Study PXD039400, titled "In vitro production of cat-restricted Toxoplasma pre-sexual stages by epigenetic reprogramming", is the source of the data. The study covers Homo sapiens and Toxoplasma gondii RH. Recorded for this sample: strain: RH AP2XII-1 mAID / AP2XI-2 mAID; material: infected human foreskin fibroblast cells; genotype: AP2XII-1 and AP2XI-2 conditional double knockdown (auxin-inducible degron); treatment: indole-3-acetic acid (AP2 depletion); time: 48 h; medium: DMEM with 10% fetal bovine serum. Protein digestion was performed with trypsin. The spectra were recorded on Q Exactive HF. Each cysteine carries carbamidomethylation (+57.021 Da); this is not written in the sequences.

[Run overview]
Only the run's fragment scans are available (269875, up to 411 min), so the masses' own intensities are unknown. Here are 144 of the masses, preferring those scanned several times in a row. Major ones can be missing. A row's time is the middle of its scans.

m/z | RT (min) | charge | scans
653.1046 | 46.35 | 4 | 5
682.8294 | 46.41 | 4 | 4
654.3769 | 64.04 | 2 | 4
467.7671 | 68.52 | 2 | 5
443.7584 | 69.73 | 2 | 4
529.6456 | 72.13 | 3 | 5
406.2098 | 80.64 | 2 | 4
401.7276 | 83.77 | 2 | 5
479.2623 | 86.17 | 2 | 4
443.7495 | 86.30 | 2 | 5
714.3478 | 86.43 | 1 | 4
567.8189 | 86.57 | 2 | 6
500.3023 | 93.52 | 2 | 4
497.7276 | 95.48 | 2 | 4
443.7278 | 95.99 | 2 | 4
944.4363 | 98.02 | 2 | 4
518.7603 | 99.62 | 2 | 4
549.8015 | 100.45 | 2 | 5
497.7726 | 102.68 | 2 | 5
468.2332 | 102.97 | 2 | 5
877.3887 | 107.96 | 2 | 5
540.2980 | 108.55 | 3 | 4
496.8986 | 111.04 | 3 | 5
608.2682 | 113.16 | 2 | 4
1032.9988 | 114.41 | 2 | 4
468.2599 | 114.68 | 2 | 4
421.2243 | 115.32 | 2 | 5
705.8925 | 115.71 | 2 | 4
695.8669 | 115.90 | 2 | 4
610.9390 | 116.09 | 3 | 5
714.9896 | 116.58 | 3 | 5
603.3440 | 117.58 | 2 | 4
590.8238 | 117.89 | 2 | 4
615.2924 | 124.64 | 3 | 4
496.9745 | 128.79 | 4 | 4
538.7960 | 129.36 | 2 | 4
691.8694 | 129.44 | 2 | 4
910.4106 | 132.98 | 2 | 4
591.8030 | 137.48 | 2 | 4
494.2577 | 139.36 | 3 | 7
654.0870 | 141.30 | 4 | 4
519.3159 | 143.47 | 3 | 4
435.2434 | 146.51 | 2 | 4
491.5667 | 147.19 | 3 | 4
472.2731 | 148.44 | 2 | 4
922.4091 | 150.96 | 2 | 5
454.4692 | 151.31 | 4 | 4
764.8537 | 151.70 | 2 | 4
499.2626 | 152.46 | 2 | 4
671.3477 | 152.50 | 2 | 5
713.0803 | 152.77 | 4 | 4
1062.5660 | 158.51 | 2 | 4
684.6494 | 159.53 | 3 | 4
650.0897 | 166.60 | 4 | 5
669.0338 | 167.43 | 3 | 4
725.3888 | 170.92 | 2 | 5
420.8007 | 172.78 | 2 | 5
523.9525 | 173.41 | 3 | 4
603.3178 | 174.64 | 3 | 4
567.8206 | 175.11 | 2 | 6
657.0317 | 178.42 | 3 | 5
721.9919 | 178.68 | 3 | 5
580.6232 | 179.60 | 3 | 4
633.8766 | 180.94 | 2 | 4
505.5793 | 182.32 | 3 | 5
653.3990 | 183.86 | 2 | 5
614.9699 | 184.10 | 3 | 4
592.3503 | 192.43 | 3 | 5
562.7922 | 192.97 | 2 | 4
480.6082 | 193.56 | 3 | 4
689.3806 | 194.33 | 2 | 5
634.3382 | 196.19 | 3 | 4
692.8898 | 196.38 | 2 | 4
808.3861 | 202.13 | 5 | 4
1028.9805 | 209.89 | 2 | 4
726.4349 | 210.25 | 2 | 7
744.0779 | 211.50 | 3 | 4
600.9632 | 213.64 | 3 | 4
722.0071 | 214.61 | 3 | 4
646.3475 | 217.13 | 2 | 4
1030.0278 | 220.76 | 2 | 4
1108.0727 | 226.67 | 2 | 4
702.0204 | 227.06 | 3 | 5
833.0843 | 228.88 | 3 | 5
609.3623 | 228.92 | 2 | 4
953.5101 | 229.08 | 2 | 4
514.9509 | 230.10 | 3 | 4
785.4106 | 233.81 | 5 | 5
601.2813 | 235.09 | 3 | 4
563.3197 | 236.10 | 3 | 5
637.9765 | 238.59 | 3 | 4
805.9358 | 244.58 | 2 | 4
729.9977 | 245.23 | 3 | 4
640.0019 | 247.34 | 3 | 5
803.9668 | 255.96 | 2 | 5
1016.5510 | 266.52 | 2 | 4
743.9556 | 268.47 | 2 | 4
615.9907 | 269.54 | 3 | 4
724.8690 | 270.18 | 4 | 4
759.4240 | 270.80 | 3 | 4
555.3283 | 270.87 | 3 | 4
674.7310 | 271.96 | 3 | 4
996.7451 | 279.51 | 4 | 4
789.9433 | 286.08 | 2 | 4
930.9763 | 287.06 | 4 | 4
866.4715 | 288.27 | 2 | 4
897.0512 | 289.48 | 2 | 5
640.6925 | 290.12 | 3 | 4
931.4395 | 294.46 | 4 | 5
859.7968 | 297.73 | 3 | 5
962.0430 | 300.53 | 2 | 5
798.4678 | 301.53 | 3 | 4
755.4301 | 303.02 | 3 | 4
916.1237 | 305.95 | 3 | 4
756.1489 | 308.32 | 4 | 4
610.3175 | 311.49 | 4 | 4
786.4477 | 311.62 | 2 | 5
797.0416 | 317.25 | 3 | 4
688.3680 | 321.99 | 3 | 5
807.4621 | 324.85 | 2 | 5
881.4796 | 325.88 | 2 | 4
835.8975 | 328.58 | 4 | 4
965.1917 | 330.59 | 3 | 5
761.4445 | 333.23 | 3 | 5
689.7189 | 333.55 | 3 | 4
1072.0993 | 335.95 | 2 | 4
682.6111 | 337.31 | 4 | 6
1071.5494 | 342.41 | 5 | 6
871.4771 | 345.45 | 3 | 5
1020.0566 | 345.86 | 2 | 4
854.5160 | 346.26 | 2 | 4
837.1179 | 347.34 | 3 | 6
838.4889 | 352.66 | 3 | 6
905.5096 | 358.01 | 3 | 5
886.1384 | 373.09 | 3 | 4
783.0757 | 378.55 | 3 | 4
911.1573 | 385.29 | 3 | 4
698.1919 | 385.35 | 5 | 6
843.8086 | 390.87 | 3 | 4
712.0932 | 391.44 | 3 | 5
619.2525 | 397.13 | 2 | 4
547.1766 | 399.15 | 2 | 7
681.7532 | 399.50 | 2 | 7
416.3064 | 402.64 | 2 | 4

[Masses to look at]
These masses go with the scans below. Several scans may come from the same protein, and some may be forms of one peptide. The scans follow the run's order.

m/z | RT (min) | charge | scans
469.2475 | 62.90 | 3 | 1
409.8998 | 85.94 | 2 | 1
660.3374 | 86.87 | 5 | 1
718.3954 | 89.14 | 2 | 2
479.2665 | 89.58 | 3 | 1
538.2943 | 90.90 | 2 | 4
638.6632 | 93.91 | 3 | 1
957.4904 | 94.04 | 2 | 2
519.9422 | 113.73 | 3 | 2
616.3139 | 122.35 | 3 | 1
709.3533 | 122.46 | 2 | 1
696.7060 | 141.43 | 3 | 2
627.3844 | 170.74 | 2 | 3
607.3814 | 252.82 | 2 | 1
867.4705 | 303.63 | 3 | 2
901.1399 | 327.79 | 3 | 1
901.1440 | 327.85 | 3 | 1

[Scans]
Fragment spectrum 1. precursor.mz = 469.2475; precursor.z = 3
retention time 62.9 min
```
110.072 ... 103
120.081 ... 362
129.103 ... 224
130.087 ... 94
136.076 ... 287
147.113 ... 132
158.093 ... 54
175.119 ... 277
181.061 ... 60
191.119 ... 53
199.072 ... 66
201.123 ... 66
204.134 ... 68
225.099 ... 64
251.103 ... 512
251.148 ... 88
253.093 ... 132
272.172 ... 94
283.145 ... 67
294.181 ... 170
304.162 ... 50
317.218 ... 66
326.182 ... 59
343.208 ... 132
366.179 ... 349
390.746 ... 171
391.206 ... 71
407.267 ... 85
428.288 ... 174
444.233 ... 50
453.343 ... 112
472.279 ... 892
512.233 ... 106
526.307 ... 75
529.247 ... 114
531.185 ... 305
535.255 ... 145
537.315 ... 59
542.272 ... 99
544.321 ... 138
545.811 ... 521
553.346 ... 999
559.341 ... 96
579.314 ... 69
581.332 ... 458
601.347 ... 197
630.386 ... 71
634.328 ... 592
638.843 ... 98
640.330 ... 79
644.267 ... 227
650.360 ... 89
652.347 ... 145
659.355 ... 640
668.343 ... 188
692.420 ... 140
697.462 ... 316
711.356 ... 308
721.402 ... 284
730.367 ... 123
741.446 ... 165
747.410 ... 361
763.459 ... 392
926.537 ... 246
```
Interpreted peaks: 175.119: y1, 343.208: y3, 553.346: y5, 390.746: y7++, 472.279: y8++, 545.811: y9++, 581.332: y10++, 638.843: y11++, 158.093: y1-NH3, 326.182: y3-NH3, 692.420: y6-NH3, 763.459: y7-NH3, 120.081: immonium F, 136.076: immonium Y
Peptide matches: {"EDAFYARPLPAR": "99%"}
Protein: Membrane-bound acylglycerophosphatidylinositol O-acyltransferase MBOAT7 (MBOAT7, Q96N66, Homo sapiens)

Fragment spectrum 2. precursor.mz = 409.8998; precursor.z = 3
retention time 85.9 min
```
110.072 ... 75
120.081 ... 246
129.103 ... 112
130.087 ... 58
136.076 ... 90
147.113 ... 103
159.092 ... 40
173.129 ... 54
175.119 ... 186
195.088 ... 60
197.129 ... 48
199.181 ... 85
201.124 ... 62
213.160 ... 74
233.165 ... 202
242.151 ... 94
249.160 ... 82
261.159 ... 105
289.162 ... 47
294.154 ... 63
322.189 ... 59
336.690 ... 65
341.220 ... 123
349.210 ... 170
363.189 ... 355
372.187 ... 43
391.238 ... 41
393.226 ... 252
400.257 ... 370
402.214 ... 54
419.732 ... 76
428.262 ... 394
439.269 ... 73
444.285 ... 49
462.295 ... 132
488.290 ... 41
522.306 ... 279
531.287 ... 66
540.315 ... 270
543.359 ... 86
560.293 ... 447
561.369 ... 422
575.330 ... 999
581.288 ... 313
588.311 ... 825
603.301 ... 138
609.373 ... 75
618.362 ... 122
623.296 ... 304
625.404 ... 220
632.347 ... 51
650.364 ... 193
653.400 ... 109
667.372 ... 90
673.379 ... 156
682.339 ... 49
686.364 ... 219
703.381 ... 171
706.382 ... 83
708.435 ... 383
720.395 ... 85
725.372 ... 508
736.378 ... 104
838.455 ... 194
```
Interpreted peaks: 175.119: y1, 289.162: y3, 531.287: y5, 588.311: y6, 725.372: y7, 363.189: y7++, 838.455: y8, 419.732: y8++, 349.210: b6++, 199.181: a2, 110.072: immonium H, 136.076: immonium Y
Peptide matches: {"ILYLHGLEGGR": "99%"}
Protein: Putative transmembrane protein (BN1205_041430, B9Q3D7, Toxoplasma gondii)

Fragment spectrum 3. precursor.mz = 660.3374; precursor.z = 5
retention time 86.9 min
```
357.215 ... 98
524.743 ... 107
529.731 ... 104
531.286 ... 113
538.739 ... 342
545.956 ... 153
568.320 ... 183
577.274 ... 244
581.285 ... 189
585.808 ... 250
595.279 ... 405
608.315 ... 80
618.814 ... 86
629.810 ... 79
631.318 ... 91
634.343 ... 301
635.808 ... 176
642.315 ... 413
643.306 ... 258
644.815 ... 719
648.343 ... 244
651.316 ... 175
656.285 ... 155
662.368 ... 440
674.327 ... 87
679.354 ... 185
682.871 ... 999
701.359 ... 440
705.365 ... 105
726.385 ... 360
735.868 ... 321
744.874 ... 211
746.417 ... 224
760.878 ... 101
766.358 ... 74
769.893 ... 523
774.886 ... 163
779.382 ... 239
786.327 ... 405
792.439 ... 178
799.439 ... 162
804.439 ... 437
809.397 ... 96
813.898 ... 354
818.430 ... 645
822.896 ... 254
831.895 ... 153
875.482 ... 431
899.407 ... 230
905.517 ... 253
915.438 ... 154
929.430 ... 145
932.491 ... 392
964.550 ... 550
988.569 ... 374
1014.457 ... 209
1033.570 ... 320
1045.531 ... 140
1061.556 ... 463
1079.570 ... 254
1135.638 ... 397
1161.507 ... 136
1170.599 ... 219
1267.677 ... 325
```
Interpreted peaks: 1033.570: y8, 1267.677: y10, 634.343: y10++, 682.871: y11++, 726.385: y12++, 818.430: y14++, 545.956: y14+++, 538.739: b9++, 595.279: b10++, 644.815: b11++, 701.359: b12++, 744.874: b13++, 357.215: y3-H2O, 529.731: b9-H2O++, 635.808: b11-H2O++, 735.868: b13-H2O++, 779.382: b14-H2O++, 822.896: b15-H2O++, 915.438: b17-NH3++
Peptide matches: {"ECNRPQGPHLVLSSSPSSPPHYELRPEVK": "90%"}
Protein: CHCH domain-containing protein (BN1205_032990, B9PT44, Toxoplasma gondii)

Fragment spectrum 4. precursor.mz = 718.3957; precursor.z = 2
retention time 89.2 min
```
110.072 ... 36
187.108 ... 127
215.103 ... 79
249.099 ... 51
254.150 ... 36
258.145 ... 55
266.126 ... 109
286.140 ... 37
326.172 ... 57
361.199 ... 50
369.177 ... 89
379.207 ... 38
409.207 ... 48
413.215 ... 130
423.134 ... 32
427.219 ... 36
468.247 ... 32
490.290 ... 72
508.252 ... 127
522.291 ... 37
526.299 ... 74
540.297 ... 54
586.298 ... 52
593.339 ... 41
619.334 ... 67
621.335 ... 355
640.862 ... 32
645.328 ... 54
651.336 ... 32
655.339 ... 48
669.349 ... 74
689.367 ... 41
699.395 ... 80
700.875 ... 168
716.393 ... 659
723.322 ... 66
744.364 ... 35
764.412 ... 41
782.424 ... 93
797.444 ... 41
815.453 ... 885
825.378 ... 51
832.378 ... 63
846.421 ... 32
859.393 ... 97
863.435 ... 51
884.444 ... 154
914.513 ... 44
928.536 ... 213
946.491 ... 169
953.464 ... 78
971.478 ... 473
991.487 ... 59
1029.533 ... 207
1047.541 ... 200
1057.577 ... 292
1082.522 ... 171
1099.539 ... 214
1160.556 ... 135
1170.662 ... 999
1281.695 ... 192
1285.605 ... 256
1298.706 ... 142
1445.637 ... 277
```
Interpreted peaks: 490.290: y4, 619.334: y5, 815.453: y7, 928.536: y8, 1057.577: y9, 1170.662: y10, 1298.706: y11, 266.126: b2, 379.207: b3, 508.252: b4, 621.335: b5, 946.491: b8, 1047.541: b9, 258.145: y2-H2O, 797.444: y7-H2O, 1281.695: y11-NH3, 640.862: y11-H2O++, 249.099: b2-NH3, 361.199: b3-H2O, 1029.533: b9-H2O, 593.339: a5, 326.172: int. PVE, 427.219: int. PVET, 669.349: int. PVETIE, 110.072: immonium H
Peptide matches: {"HQLEIPVETIEK": "99%"}
Protein: Uncharacterized protein (BN1205_006430, B9PQ52, Toxoplasma gondii)

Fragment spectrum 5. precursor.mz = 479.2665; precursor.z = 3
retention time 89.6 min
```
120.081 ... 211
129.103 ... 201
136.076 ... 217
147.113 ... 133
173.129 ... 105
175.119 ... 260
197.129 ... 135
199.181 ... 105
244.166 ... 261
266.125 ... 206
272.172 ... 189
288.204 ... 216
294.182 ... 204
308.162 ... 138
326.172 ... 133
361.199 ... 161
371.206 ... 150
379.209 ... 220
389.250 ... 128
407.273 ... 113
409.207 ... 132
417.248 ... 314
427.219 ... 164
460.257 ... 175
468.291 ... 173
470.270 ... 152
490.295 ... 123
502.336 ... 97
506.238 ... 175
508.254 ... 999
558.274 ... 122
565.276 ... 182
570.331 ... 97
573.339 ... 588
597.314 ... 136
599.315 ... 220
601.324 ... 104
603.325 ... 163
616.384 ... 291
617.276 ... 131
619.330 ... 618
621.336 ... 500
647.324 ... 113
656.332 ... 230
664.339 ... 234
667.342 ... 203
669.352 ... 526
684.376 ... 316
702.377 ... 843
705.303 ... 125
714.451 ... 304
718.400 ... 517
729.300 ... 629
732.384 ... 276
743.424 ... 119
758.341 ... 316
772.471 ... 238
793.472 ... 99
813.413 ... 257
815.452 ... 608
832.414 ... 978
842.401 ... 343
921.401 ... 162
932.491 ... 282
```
The same neutral mass as scan 4, in a different charge state and at about the same time. Recurring here: scan 4's b2, b3, b4, b5, y5 and y7.
Interpreted peaks: 147.113: y1, 619.330: y5, 815.452: y7, 266.125: b2, 379.209: b3, 508.254: b4, 621.336: b5, 129.103: y1-H2O, 601.324: y5-H2O, 361.199: b3-H2O, 603.325: b5-H2O, 718.400: prec++, 308.162: int. PVE-H2O, 326.172: int. PVE, 427.219: int. PVET
Peptide matches: {"HQLEIPVETIEK": "99%"}
Protein: Uncharacterized protein (BN1205_006430, B9PQ52, Toxoplasma gondii)

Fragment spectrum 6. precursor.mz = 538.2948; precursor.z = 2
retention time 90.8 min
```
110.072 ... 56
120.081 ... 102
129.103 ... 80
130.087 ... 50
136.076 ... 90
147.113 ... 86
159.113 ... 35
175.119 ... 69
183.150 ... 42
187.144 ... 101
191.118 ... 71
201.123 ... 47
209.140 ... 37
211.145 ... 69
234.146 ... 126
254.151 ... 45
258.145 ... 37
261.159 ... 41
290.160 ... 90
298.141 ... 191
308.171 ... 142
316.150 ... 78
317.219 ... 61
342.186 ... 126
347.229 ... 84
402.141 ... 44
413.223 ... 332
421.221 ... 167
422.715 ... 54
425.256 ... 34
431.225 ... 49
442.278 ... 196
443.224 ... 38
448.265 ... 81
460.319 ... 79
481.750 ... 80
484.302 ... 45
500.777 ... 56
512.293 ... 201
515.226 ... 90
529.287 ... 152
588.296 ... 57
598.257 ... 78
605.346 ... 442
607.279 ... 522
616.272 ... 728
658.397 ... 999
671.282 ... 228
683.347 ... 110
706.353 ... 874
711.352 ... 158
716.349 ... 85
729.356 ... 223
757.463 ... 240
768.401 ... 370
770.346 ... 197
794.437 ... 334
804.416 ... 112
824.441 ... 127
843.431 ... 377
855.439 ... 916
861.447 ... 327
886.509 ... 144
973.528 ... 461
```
Interpreted peaks: 147.113: y1, 234.146: y2, 347.229: y3, 460.319: y4, 616.272: b5, 729.356: b6, 129.103: y1-H2O, 130.087: y1-NH3, 308.171: y6-NH3++, 598.257: b5-H2O, 711.352: b6-H2O, 824.441: b7-H2O, 529.287: prec-H2O++
Peptide matches: {"EWKDGLLSK": "50%", "SLDNIWISK": "40%"}
Another sequence also explains some of the peaks.
Protein: Axonemal dynein heavy chain, putative (BN1205_073470, A0A0F7V2I4, Toxoplasma gondii), if the peptide is right
Further peaks fit a co-eluting peptide: VSEVPLMAVK (2+), giving 316.150: b3, 317.219: y3, 658.397: y6, 757.463: y7, 886.509: y8

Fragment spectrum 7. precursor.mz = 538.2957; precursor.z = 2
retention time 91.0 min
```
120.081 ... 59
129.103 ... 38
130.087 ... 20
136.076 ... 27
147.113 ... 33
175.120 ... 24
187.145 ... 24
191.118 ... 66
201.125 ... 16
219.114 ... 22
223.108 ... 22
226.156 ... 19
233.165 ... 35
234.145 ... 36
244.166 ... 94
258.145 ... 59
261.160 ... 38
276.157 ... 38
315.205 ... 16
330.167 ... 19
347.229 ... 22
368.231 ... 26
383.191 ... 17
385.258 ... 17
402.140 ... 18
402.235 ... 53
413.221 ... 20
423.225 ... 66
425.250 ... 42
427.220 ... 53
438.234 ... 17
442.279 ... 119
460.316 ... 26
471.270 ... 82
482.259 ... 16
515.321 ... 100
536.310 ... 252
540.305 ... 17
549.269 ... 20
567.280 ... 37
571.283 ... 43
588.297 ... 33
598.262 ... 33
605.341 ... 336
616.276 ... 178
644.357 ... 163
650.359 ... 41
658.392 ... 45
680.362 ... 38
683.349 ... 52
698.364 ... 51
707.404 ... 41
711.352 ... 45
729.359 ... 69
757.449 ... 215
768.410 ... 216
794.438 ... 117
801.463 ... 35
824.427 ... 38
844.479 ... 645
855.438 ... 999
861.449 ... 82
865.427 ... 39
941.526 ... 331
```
Interpreted peaks: 147.113: y1, 234.145: y2, 347.229: y3, 460.316: y4, 616.276: b5, 729.359: b6, 129.103: y1-H2O, 130.087: y1-NH3, 598.262: b5-H2O, 711.352: b6-H2O, 824.427: b7-H2O
Peptide matches: {"EWKDGLLSK": "90%"}
Protein: Axonemal dynein heavy chain, putative (BN1205_073470, A0A0F7V2I4, Toxoplasma gondii)
Further peaks fit a co-eluting peptide: MPSLEISAPK (2+), giving 244.166: y2, 315.205: y3, 402.235: y4, 515.321: y5, 757.449: y7, 844.479: y8

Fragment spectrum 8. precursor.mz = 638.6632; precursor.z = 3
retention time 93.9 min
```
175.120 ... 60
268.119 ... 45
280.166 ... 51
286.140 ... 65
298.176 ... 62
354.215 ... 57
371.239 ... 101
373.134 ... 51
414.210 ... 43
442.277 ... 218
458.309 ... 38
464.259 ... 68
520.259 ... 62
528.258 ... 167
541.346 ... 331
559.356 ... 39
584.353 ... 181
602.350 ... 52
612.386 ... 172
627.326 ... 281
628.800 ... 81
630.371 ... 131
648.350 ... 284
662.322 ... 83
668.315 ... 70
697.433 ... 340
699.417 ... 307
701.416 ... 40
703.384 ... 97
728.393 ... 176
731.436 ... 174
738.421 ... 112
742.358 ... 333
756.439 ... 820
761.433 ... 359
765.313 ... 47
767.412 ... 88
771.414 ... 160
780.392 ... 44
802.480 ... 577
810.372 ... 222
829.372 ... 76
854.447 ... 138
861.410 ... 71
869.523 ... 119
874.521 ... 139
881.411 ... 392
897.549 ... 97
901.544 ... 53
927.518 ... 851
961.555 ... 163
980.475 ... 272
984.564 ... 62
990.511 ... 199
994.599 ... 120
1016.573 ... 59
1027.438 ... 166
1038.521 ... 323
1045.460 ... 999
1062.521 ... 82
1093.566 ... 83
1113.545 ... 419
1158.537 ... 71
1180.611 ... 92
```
Interpreted peaks: 175.120: y1, 371.239: y3, 442.277: y4, 541.346: y5, 612.386: y6, 699.417: y7, 756.439: y8, 869.523: y9, 984.564: y10, 414.210: b3, 528.258: b4, 627.326: b5, 742.358: b6, 1045.460: b9, 1158.537: b10, 354.215: y3-NH3, 738.421: y8-H2O, 1027.438: b9-H2O, 286.140: int. DLG
Peptide matches: {"HLYNVDSTDLGSAVAPVR": "99%"}
Protein: CHCH domain-containing protein (BN1205_032990, B9PT44, Toxoplasma gondii)

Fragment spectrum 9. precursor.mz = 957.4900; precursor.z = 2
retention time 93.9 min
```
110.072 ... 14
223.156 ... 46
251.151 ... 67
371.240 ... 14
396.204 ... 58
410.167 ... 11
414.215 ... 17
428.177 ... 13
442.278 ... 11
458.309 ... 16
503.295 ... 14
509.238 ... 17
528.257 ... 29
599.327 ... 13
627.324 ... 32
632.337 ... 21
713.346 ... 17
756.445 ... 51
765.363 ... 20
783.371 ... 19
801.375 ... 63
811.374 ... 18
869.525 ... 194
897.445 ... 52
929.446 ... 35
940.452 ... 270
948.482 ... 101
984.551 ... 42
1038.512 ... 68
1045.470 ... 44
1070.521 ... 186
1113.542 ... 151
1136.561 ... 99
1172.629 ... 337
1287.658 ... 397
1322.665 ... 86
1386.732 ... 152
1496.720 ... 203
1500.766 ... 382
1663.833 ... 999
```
The same neutral mass as scan 8, in a different charge state and at about the same time. The peaks in common include that scan's b4, b5, b9, y3, y4, y8, y9 and y10.
Interpreted peaks: 371.240: y3, 442.278: y4, 756.445: y8, 869.525: y9, 984.551: y10, 1172.629: y12, 1287.658: y13, 1386.732: y14, 1500.766: y15, 1663.833: y16, 251.151: b2, 414.215: b3, 528.257: b4, 627.324: b5, 1045.470: b9, 396.204: b3-H2O, 811.374: b7-H2O, 223.156: a2, 599.327: a5, 948.482: prec-H2O++, 110.072: immonium H
Peptide matches: {"HLYNVDSTDLGSAVAPVR": "99%"}
Protein: CHCH domain-containing protein (BN1205_032990, B9PT44, Toxoplasma gondii)

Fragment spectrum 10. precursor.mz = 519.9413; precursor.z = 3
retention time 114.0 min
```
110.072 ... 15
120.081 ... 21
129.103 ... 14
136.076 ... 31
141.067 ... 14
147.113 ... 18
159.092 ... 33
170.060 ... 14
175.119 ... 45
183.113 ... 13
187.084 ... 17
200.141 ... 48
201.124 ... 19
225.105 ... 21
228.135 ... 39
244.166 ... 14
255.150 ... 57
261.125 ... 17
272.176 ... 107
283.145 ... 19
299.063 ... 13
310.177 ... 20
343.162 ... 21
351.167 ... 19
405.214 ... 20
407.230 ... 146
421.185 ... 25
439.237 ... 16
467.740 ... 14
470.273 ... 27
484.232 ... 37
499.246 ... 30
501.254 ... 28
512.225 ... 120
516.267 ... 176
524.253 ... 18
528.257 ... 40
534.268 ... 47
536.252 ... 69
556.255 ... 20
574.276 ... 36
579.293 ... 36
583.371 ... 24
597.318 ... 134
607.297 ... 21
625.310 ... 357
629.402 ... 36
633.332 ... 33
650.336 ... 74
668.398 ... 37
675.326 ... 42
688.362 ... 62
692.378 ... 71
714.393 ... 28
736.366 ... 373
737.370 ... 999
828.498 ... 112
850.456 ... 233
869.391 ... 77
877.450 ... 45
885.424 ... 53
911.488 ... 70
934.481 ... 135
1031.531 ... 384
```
Interpreted peaks: 147.113: y1, 310.177: y2, 407.230: y3, 714.393: y6, 877.450: y7, 439.237: y7++, 934.481: y8, 467.740: y8++, 1031.531: y9, 516.267: y9++, 129.103: y1-H2O, 343.162: int. DLN, 512.225: int. PGYGH, 625.310: int. PGYGHI, 110.072: immonium H, 136.076: immonium Y
Peptide matches: {"ADLNLPGYGHIPYK": "99%"}
Protein: CHCH domain-containing protein (BN1205_032990, B9PT44, Toxoplasma gondii)

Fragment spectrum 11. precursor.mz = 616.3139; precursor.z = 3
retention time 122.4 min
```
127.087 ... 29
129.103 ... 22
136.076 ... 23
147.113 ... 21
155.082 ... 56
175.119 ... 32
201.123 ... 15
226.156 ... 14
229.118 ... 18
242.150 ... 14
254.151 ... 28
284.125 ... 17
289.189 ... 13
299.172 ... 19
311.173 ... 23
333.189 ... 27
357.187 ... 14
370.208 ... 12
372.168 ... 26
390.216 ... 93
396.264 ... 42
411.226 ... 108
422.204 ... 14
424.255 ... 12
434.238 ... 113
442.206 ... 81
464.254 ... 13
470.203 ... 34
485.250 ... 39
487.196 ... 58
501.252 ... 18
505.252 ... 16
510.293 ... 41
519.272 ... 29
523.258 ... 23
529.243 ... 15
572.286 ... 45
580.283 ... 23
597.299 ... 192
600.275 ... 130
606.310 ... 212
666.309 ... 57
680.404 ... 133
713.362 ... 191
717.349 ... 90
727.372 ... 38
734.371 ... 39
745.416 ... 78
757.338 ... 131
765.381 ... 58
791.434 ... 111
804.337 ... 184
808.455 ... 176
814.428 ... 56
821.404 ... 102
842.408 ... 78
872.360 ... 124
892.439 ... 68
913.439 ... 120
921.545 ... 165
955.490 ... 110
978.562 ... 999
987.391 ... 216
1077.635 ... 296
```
Interpreted peaks: 147.113: y1, 289.189: y3, 519.272: y5, 606.310: y6, 734.371: y7, 821.404: y8, 892.439: y9, 229.118: b2, 600.275: b5, 713.362: b6, 357.187: b6++, 955.490: b8, 129.103: y1-H2O, 717.349: y7-NH3, 765.381: y14-H2O++, 842.408: b16-NH3++, 201.123: a2, 572.286: a5, 372.168: int. AYH, 485.250: int. AYHL, 487.196: int. DAYH, 136.076: immonium Y
Peptide matches: {"LDAYHLLEASQSETAAK": "99%"}
Protein: Uncharacterized protein (BN1205_006430, B9PQ52, Toxoplasma gondii)
Further peaks fit a co-eluting peptide: GPVGLQGLVTYK (2+), giving 155.082: b2, 254.151: b3, 311.173: b4, 411.226: y3, 424.255: b5, 510.293: y4, 680.404: y6, 808.455: y7, 921.545: y8, 978.562: y9, 1077.635: y10

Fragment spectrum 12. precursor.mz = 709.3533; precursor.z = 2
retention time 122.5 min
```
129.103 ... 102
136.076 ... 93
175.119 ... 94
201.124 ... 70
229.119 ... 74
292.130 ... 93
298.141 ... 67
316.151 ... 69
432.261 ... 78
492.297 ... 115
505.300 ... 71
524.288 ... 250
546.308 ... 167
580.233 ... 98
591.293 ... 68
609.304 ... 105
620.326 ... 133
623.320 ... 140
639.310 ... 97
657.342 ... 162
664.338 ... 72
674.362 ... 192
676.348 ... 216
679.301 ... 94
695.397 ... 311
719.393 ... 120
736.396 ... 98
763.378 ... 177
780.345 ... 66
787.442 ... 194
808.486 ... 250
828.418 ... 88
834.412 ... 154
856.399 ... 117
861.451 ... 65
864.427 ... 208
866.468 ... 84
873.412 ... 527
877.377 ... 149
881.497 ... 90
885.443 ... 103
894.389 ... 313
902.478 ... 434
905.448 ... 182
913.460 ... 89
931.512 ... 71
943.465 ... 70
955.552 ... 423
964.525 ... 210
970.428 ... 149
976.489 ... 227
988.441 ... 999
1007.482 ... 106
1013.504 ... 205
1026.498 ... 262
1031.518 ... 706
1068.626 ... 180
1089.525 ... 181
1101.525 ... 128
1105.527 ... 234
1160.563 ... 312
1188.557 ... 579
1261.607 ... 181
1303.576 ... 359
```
Interpreted peaks: 432.261: y3, 546.308: y4, 674.362: y5, 787.442: y6, 902.478: y7, 1031.518: y8, 1160.563: y9, 1261.607: y10, 657.342: y5-NH3, 885.443: y7-NH3, 1013.504: y8-H2O, 129.103: a2
Peptide matches: {"GVTEEDLQNWVK": "99%"}
Protein: Putative transmembrane protein (BN1205_041430, B9Q3D7, Toxoplasma gondii)

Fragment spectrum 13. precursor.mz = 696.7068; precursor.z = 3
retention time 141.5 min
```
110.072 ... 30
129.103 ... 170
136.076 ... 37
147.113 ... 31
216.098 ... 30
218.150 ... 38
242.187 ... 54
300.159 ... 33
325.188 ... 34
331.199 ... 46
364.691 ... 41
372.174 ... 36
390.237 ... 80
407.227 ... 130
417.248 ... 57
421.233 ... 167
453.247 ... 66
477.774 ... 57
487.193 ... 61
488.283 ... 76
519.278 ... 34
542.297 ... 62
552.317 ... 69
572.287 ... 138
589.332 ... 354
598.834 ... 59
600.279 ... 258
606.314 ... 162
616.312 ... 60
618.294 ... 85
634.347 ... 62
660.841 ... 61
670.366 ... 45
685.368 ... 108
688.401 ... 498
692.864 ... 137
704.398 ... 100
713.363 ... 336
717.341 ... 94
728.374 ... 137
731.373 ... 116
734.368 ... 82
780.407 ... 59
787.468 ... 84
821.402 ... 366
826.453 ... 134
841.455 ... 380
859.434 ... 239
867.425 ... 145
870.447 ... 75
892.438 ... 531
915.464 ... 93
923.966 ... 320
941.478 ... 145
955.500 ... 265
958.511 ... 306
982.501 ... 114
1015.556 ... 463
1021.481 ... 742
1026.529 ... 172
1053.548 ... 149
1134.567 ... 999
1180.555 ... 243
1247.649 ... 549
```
Compared with scan 11, this peptide measures about 241.18 Da heavier. Recurring here: that scan's y1, y5, y6, y7, y8 and y9. Moved by the same mass, divided by the ion's charge: scan 11's b5 to 841.455 (b7 here), b6++ to 477.774 (b8++ here).
Interpreted peaks: 147.113: y1, 218.150: y2, 390.237: y4, 519.278: y5, 606.314: y6, 734.368: y7, 821.402: y8, 892.438: y9, 1021.481: y10, 1134.567: y11, 1247.649: y12, 692.864: y13++, 867.425: y16++, 923.966: y17++, 616.312: y17+++, 242.187: b2, 704.398: b6, 841.455: b7, 421.233: b7++, 477.774: b8++, 598.834: b10++, 129.103: y1-H2O, 717.341: y7-NH3, 216.098: int. SQ, 487.193: int. DAYH, 110.072: immonium H, 136.076: immonium Y
Peptide matches: {"LKLDAYHLLEASQSETAAK": "99%"}
Protein: Uncharacterized protein (BN1205_006430, B9PQ52, Toxoplasma gondii)
Further peaks fit a co-eluting peptide: DKYPNLQVIGGNVVTAAQAK (3+), giving 417.248: y4, 488.283: y5, 589.332: y6, 618.294: b5, 688.401: y7, 731.373: b6, 787.468: y8, 859.434: b7, 1015.556: y11

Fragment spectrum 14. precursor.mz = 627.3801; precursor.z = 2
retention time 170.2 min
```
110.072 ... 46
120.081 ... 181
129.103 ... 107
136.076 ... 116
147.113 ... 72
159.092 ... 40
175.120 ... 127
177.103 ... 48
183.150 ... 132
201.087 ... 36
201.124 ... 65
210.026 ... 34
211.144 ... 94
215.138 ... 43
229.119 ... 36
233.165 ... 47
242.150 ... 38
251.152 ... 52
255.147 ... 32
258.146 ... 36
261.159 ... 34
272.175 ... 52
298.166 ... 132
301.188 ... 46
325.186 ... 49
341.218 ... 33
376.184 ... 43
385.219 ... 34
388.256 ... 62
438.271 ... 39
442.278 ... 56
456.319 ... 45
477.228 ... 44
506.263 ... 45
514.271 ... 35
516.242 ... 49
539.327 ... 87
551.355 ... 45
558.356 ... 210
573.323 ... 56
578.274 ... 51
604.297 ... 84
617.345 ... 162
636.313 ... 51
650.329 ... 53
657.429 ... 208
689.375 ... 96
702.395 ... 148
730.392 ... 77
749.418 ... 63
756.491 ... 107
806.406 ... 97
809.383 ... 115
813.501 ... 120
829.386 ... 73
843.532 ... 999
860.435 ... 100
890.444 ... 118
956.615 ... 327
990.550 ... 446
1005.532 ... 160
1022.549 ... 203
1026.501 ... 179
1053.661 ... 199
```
Interpreted peaks: 147.113: y1, 388.256: y3, 558.356: y5, 657.429: y6, 756.491: y7, 843.532: y8, 956.615: y9, 1053.661: y10, 201.087: b2, 129.103: y1-H2O, 258.146: y2-NH3
Peptide matches: {"AEPLSVVGILQK": "99%"}
Protein: Glycosyltransferase family protein (TGRH88_011570, A0A7J6K9P6, Toxoplasma gondii)

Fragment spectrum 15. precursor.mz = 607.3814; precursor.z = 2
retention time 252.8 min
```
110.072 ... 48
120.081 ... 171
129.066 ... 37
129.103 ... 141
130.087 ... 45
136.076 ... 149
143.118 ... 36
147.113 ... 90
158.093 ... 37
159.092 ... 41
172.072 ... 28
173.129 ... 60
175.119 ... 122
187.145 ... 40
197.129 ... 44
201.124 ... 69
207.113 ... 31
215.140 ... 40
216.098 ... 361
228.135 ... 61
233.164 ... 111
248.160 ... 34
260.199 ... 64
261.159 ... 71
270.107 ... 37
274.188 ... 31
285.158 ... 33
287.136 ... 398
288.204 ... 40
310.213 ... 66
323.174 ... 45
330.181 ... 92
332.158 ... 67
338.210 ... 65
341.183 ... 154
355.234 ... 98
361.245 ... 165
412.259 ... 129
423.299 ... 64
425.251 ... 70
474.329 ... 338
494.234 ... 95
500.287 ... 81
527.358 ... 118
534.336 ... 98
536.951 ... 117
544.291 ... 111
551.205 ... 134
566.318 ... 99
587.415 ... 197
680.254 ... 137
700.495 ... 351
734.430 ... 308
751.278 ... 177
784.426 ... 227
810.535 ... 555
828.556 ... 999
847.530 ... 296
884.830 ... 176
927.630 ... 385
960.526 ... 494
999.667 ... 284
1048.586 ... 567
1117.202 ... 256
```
Interpreted peaks: 147.113: y1, 260.199: y2, 361.245: y3, 474.329: y4, 587.415: y5, 700.495: y6, 828.556: y7, 927.630: y8, 216.098: b2, 287.136: b3, 129.103: y1-H2O, 130.087: y1-NH3, 270.107: b3-NH3, 285.158: int. NAV, 355.234: int. QLL, 412.259: int. AVQL
Peptide matches: {"TNAVQLLLTLK": "99%"}
Protein: Membrane-bound acylglycerophosphatidylinositol O-acyltransferase MBOAT7 (MBOAT7, Q96N66, Homo sapiens)

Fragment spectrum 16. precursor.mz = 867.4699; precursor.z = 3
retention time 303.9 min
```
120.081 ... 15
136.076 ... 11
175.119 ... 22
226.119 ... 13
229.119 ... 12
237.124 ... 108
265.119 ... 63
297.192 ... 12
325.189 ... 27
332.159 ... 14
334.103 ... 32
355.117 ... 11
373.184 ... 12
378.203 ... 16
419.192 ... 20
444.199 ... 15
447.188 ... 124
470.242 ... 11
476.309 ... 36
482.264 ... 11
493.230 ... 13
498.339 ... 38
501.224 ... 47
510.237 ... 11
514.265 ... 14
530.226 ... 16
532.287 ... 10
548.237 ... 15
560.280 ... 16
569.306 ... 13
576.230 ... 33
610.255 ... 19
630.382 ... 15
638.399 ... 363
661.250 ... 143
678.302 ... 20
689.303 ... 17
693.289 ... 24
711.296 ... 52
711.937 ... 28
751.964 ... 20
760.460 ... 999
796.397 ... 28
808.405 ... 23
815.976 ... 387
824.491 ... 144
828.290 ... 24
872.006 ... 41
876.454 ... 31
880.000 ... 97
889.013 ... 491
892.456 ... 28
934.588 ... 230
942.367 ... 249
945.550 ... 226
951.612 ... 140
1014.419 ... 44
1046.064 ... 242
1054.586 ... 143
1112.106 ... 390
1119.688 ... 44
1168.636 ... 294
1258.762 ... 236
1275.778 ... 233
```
Interpreted peaks: 175.119: y1, 498.339: y4, 951.612: y8, 476.309: y8++, 1275.778: y12, 638.399: y12++, 711.937: y13++, 760.460: y14++, 824.491: y15++, 889.013: y16++, 945.550: y17++, 1054.586: y18++, 1112.106: y19++, 1168.636: y20++, 265.119: b2, 378.203: b3, 493.230: b4, 711.296: b5, 934.588: y8-NH3, 1258.762: y12-NH3, 815.976: y15-NH3++, 880.000: y16-H2O++, 1046.064: y18-NH3++, 693.289: b5-H2O, 237.124: a2, 226.119: int. QP, 229.119: int. LD, 325.189: int. PGAV, 332.159: int. W(+31.99)L, 334.103: int. DW(+31.99), 373.184: int. QPF, 447.188: int. LDW(+31.99), 470.242: int. QPFP, 569.306: int. PFPGAV, 576.230: int. DW(+31.99)LE, 610.255: int. YLDW(+31.99), 120.081: immonium F, 136.076: immonium Y
Peptide matches: {"TYLDW(+31.99)LEQPFPGAVPSLRPLLR": "90%"}
Protein: Membrane-bound acylglycerophosphatidylinositol O-acyltransferase MBOAT7 (MBOAT7, Q96N66, Homo sapiens)

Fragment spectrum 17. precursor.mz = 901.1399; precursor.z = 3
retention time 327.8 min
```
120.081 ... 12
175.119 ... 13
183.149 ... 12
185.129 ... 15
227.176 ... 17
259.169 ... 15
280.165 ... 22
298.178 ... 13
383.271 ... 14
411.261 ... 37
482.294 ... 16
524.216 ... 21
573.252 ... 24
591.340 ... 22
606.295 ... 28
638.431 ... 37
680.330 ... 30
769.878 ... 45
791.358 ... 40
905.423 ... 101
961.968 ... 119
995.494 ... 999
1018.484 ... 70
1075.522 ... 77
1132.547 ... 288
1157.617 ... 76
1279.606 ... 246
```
Interpreted peaks: 175.119: y1, 680.330: y6, 995.494: y9, 1132.547: y10, 1279.606: y11, 905.423: y17++, 961.968: y18++, 1018.484: y19++, 185.129: b2, 227.176: int. LL, 280.165: int. PSL-H2O, 298.178: int. PSL, 411.261: int. PSLL, 120.081: immonium F
Peptide matches: {"IAAPSLLLLASDDAAFHPAFFSSPSR": "90%"}
Protein: Glycosyltransferase family protein (TGRH88_011570, A0A7J6K9P6, Toxoplasma gondii)

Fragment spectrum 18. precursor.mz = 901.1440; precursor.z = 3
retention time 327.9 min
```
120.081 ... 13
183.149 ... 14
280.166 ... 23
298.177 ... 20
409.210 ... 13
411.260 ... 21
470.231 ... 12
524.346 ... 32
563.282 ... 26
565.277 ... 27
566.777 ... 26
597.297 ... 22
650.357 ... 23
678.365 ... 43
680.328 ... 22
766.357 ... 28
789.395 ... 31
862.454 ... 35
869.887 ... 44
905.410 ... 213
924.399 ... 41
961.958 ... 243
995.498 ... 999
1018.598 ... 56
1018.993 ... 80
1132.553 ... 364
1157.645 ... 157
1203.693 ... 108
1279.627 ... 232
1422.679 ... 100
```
The same precursor as scan 17 and at about the same time. Shared peaks include scan 17's y6, y9, y10, y11, y17++ and y18++.
Interpreted peaks: 680.328: y6, 995.498: y9, 1132.553: y10, 566.777: y10++, 1279.627: y11, 869.887: y16++, 905.410: y17++, 961.958: y18++, 280.166: int. PSL-H2O, 298.177: int. PSL, 411.260: int. PSLL, 524.346: int. PSLLL, 120.081: immonium F
Peptide matches: {"IAAPSLLLLASDDAAFHPAFFSSPSR": "90%"}
Protein: Glycosyltransferase family protein (TGRH88_011570, A0A7J6K9P6, Toxoplasma gondii)

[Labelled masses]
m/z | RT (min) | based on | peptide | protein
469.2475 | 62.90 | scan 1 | EDAFYARPLPAR | MBOAT7
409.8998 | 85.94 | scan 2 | ILYLHGLEGGR | Putative transmembrane protein (B9Q3D7)
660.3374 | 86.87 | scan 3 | ECNRPQGPHLVLSSSPSSPPHYELRPEVK | CHCH domain-containing protein (B9PT44)
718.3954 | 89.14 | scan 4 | HQLEIPVETIEK | Uncharacterized protein (B9PQ52)
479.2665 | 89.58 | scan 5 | HQLEIPVETIEK | Uncharacterized protein (B9PQ52)
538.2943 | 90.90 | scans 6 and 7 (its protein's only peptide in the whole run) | EWKDGLLSK | Axonemal dynein heavy chain, putative (A0A0F7V2I4) (rests on one peptide)
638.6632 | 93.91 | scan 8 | HLYNVDSTDLGSAVAPVR | CHCH domain-containing protein (B9PT44)
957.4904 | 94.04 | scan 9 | HLYNVDSTDLGSAVAPVR | CHCH domain-containing protein (B9PT44)
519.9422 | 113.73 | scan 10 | ADLNLPGYGHIPYK | CHCH domain-containing protein (B9PT44)
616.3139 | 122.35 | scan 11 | LDAYHLLEASQSETAAK | Uncharacterized protein (B9PQ52)
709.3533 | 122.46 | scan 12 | GVTEEDLQNWVK | Putative transmembrane protein (B9Q3D7)
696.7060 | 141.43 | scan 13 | LKLDAYHLLEASQSETAAK | Uncharacterized protein (B9PQ52)
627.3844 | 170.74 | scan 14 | AEPLSVVGILQK | Glycosyltransferase family protein (A0A7J6K9P6)
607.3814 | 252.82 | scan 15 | TNAVQLLLTLK | MBOAT7
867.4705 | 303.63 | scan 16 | TYLDW(+31.99)LEQPFPGAVPSLRPLLR | MBOAT7
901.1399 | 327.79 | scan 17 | IAAPSLLLLASDDAAFHPAFFSSPSR | Glycosyltransferase family protein (A0A7J6K9P6)
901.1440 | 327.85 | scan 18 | IAAPSLLLLASDDAAFHPAFFSSPSR | Glycosyltransferase family protein (A0A7J6K9P6)

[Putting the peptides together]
- Scans 1, 15 and 16: 3 peptides of Membrane-bound acylglycerophosphatidylinositol O-acyltransferase MBOAT7 (MBOAT7, Q96N66, Homo sapiens). These scans cover residues 101-111, 172-193 and 219-230 of its 472 residues.
- Scans 2 and 12: 2 peptides of Putative transmembrane protein (BN1205_041430, B9Q3D7, Toxoplasma gondii). These scans cover residues 5-15 and 208-219 of its 262 residues.
- Scans 3, 8, 9 and 10: 3 peptides of CHCH domain-containing protein (BN1205_032990, B9PT44, Toxoplasma gondii). These scans cover residues 83-129 and 143-156 of its 166 residues.
- Scans 4, 5, 11 and 13: 3 peptides of Uncharacterized protein (BN1205_006430, B9PQ52, Toxoplasma gondii). These scans cover residues 31-42 and 69-87 of its 134 residues.
- Scans 14, 17 and 18: 2 peptides of Glycosyltransferase family protein (TGRH88_011570, A0A7J6K9P6, Toxoplasma gondii). These scans cover residues 245-270 and 1047-1058 of its 1097 residues.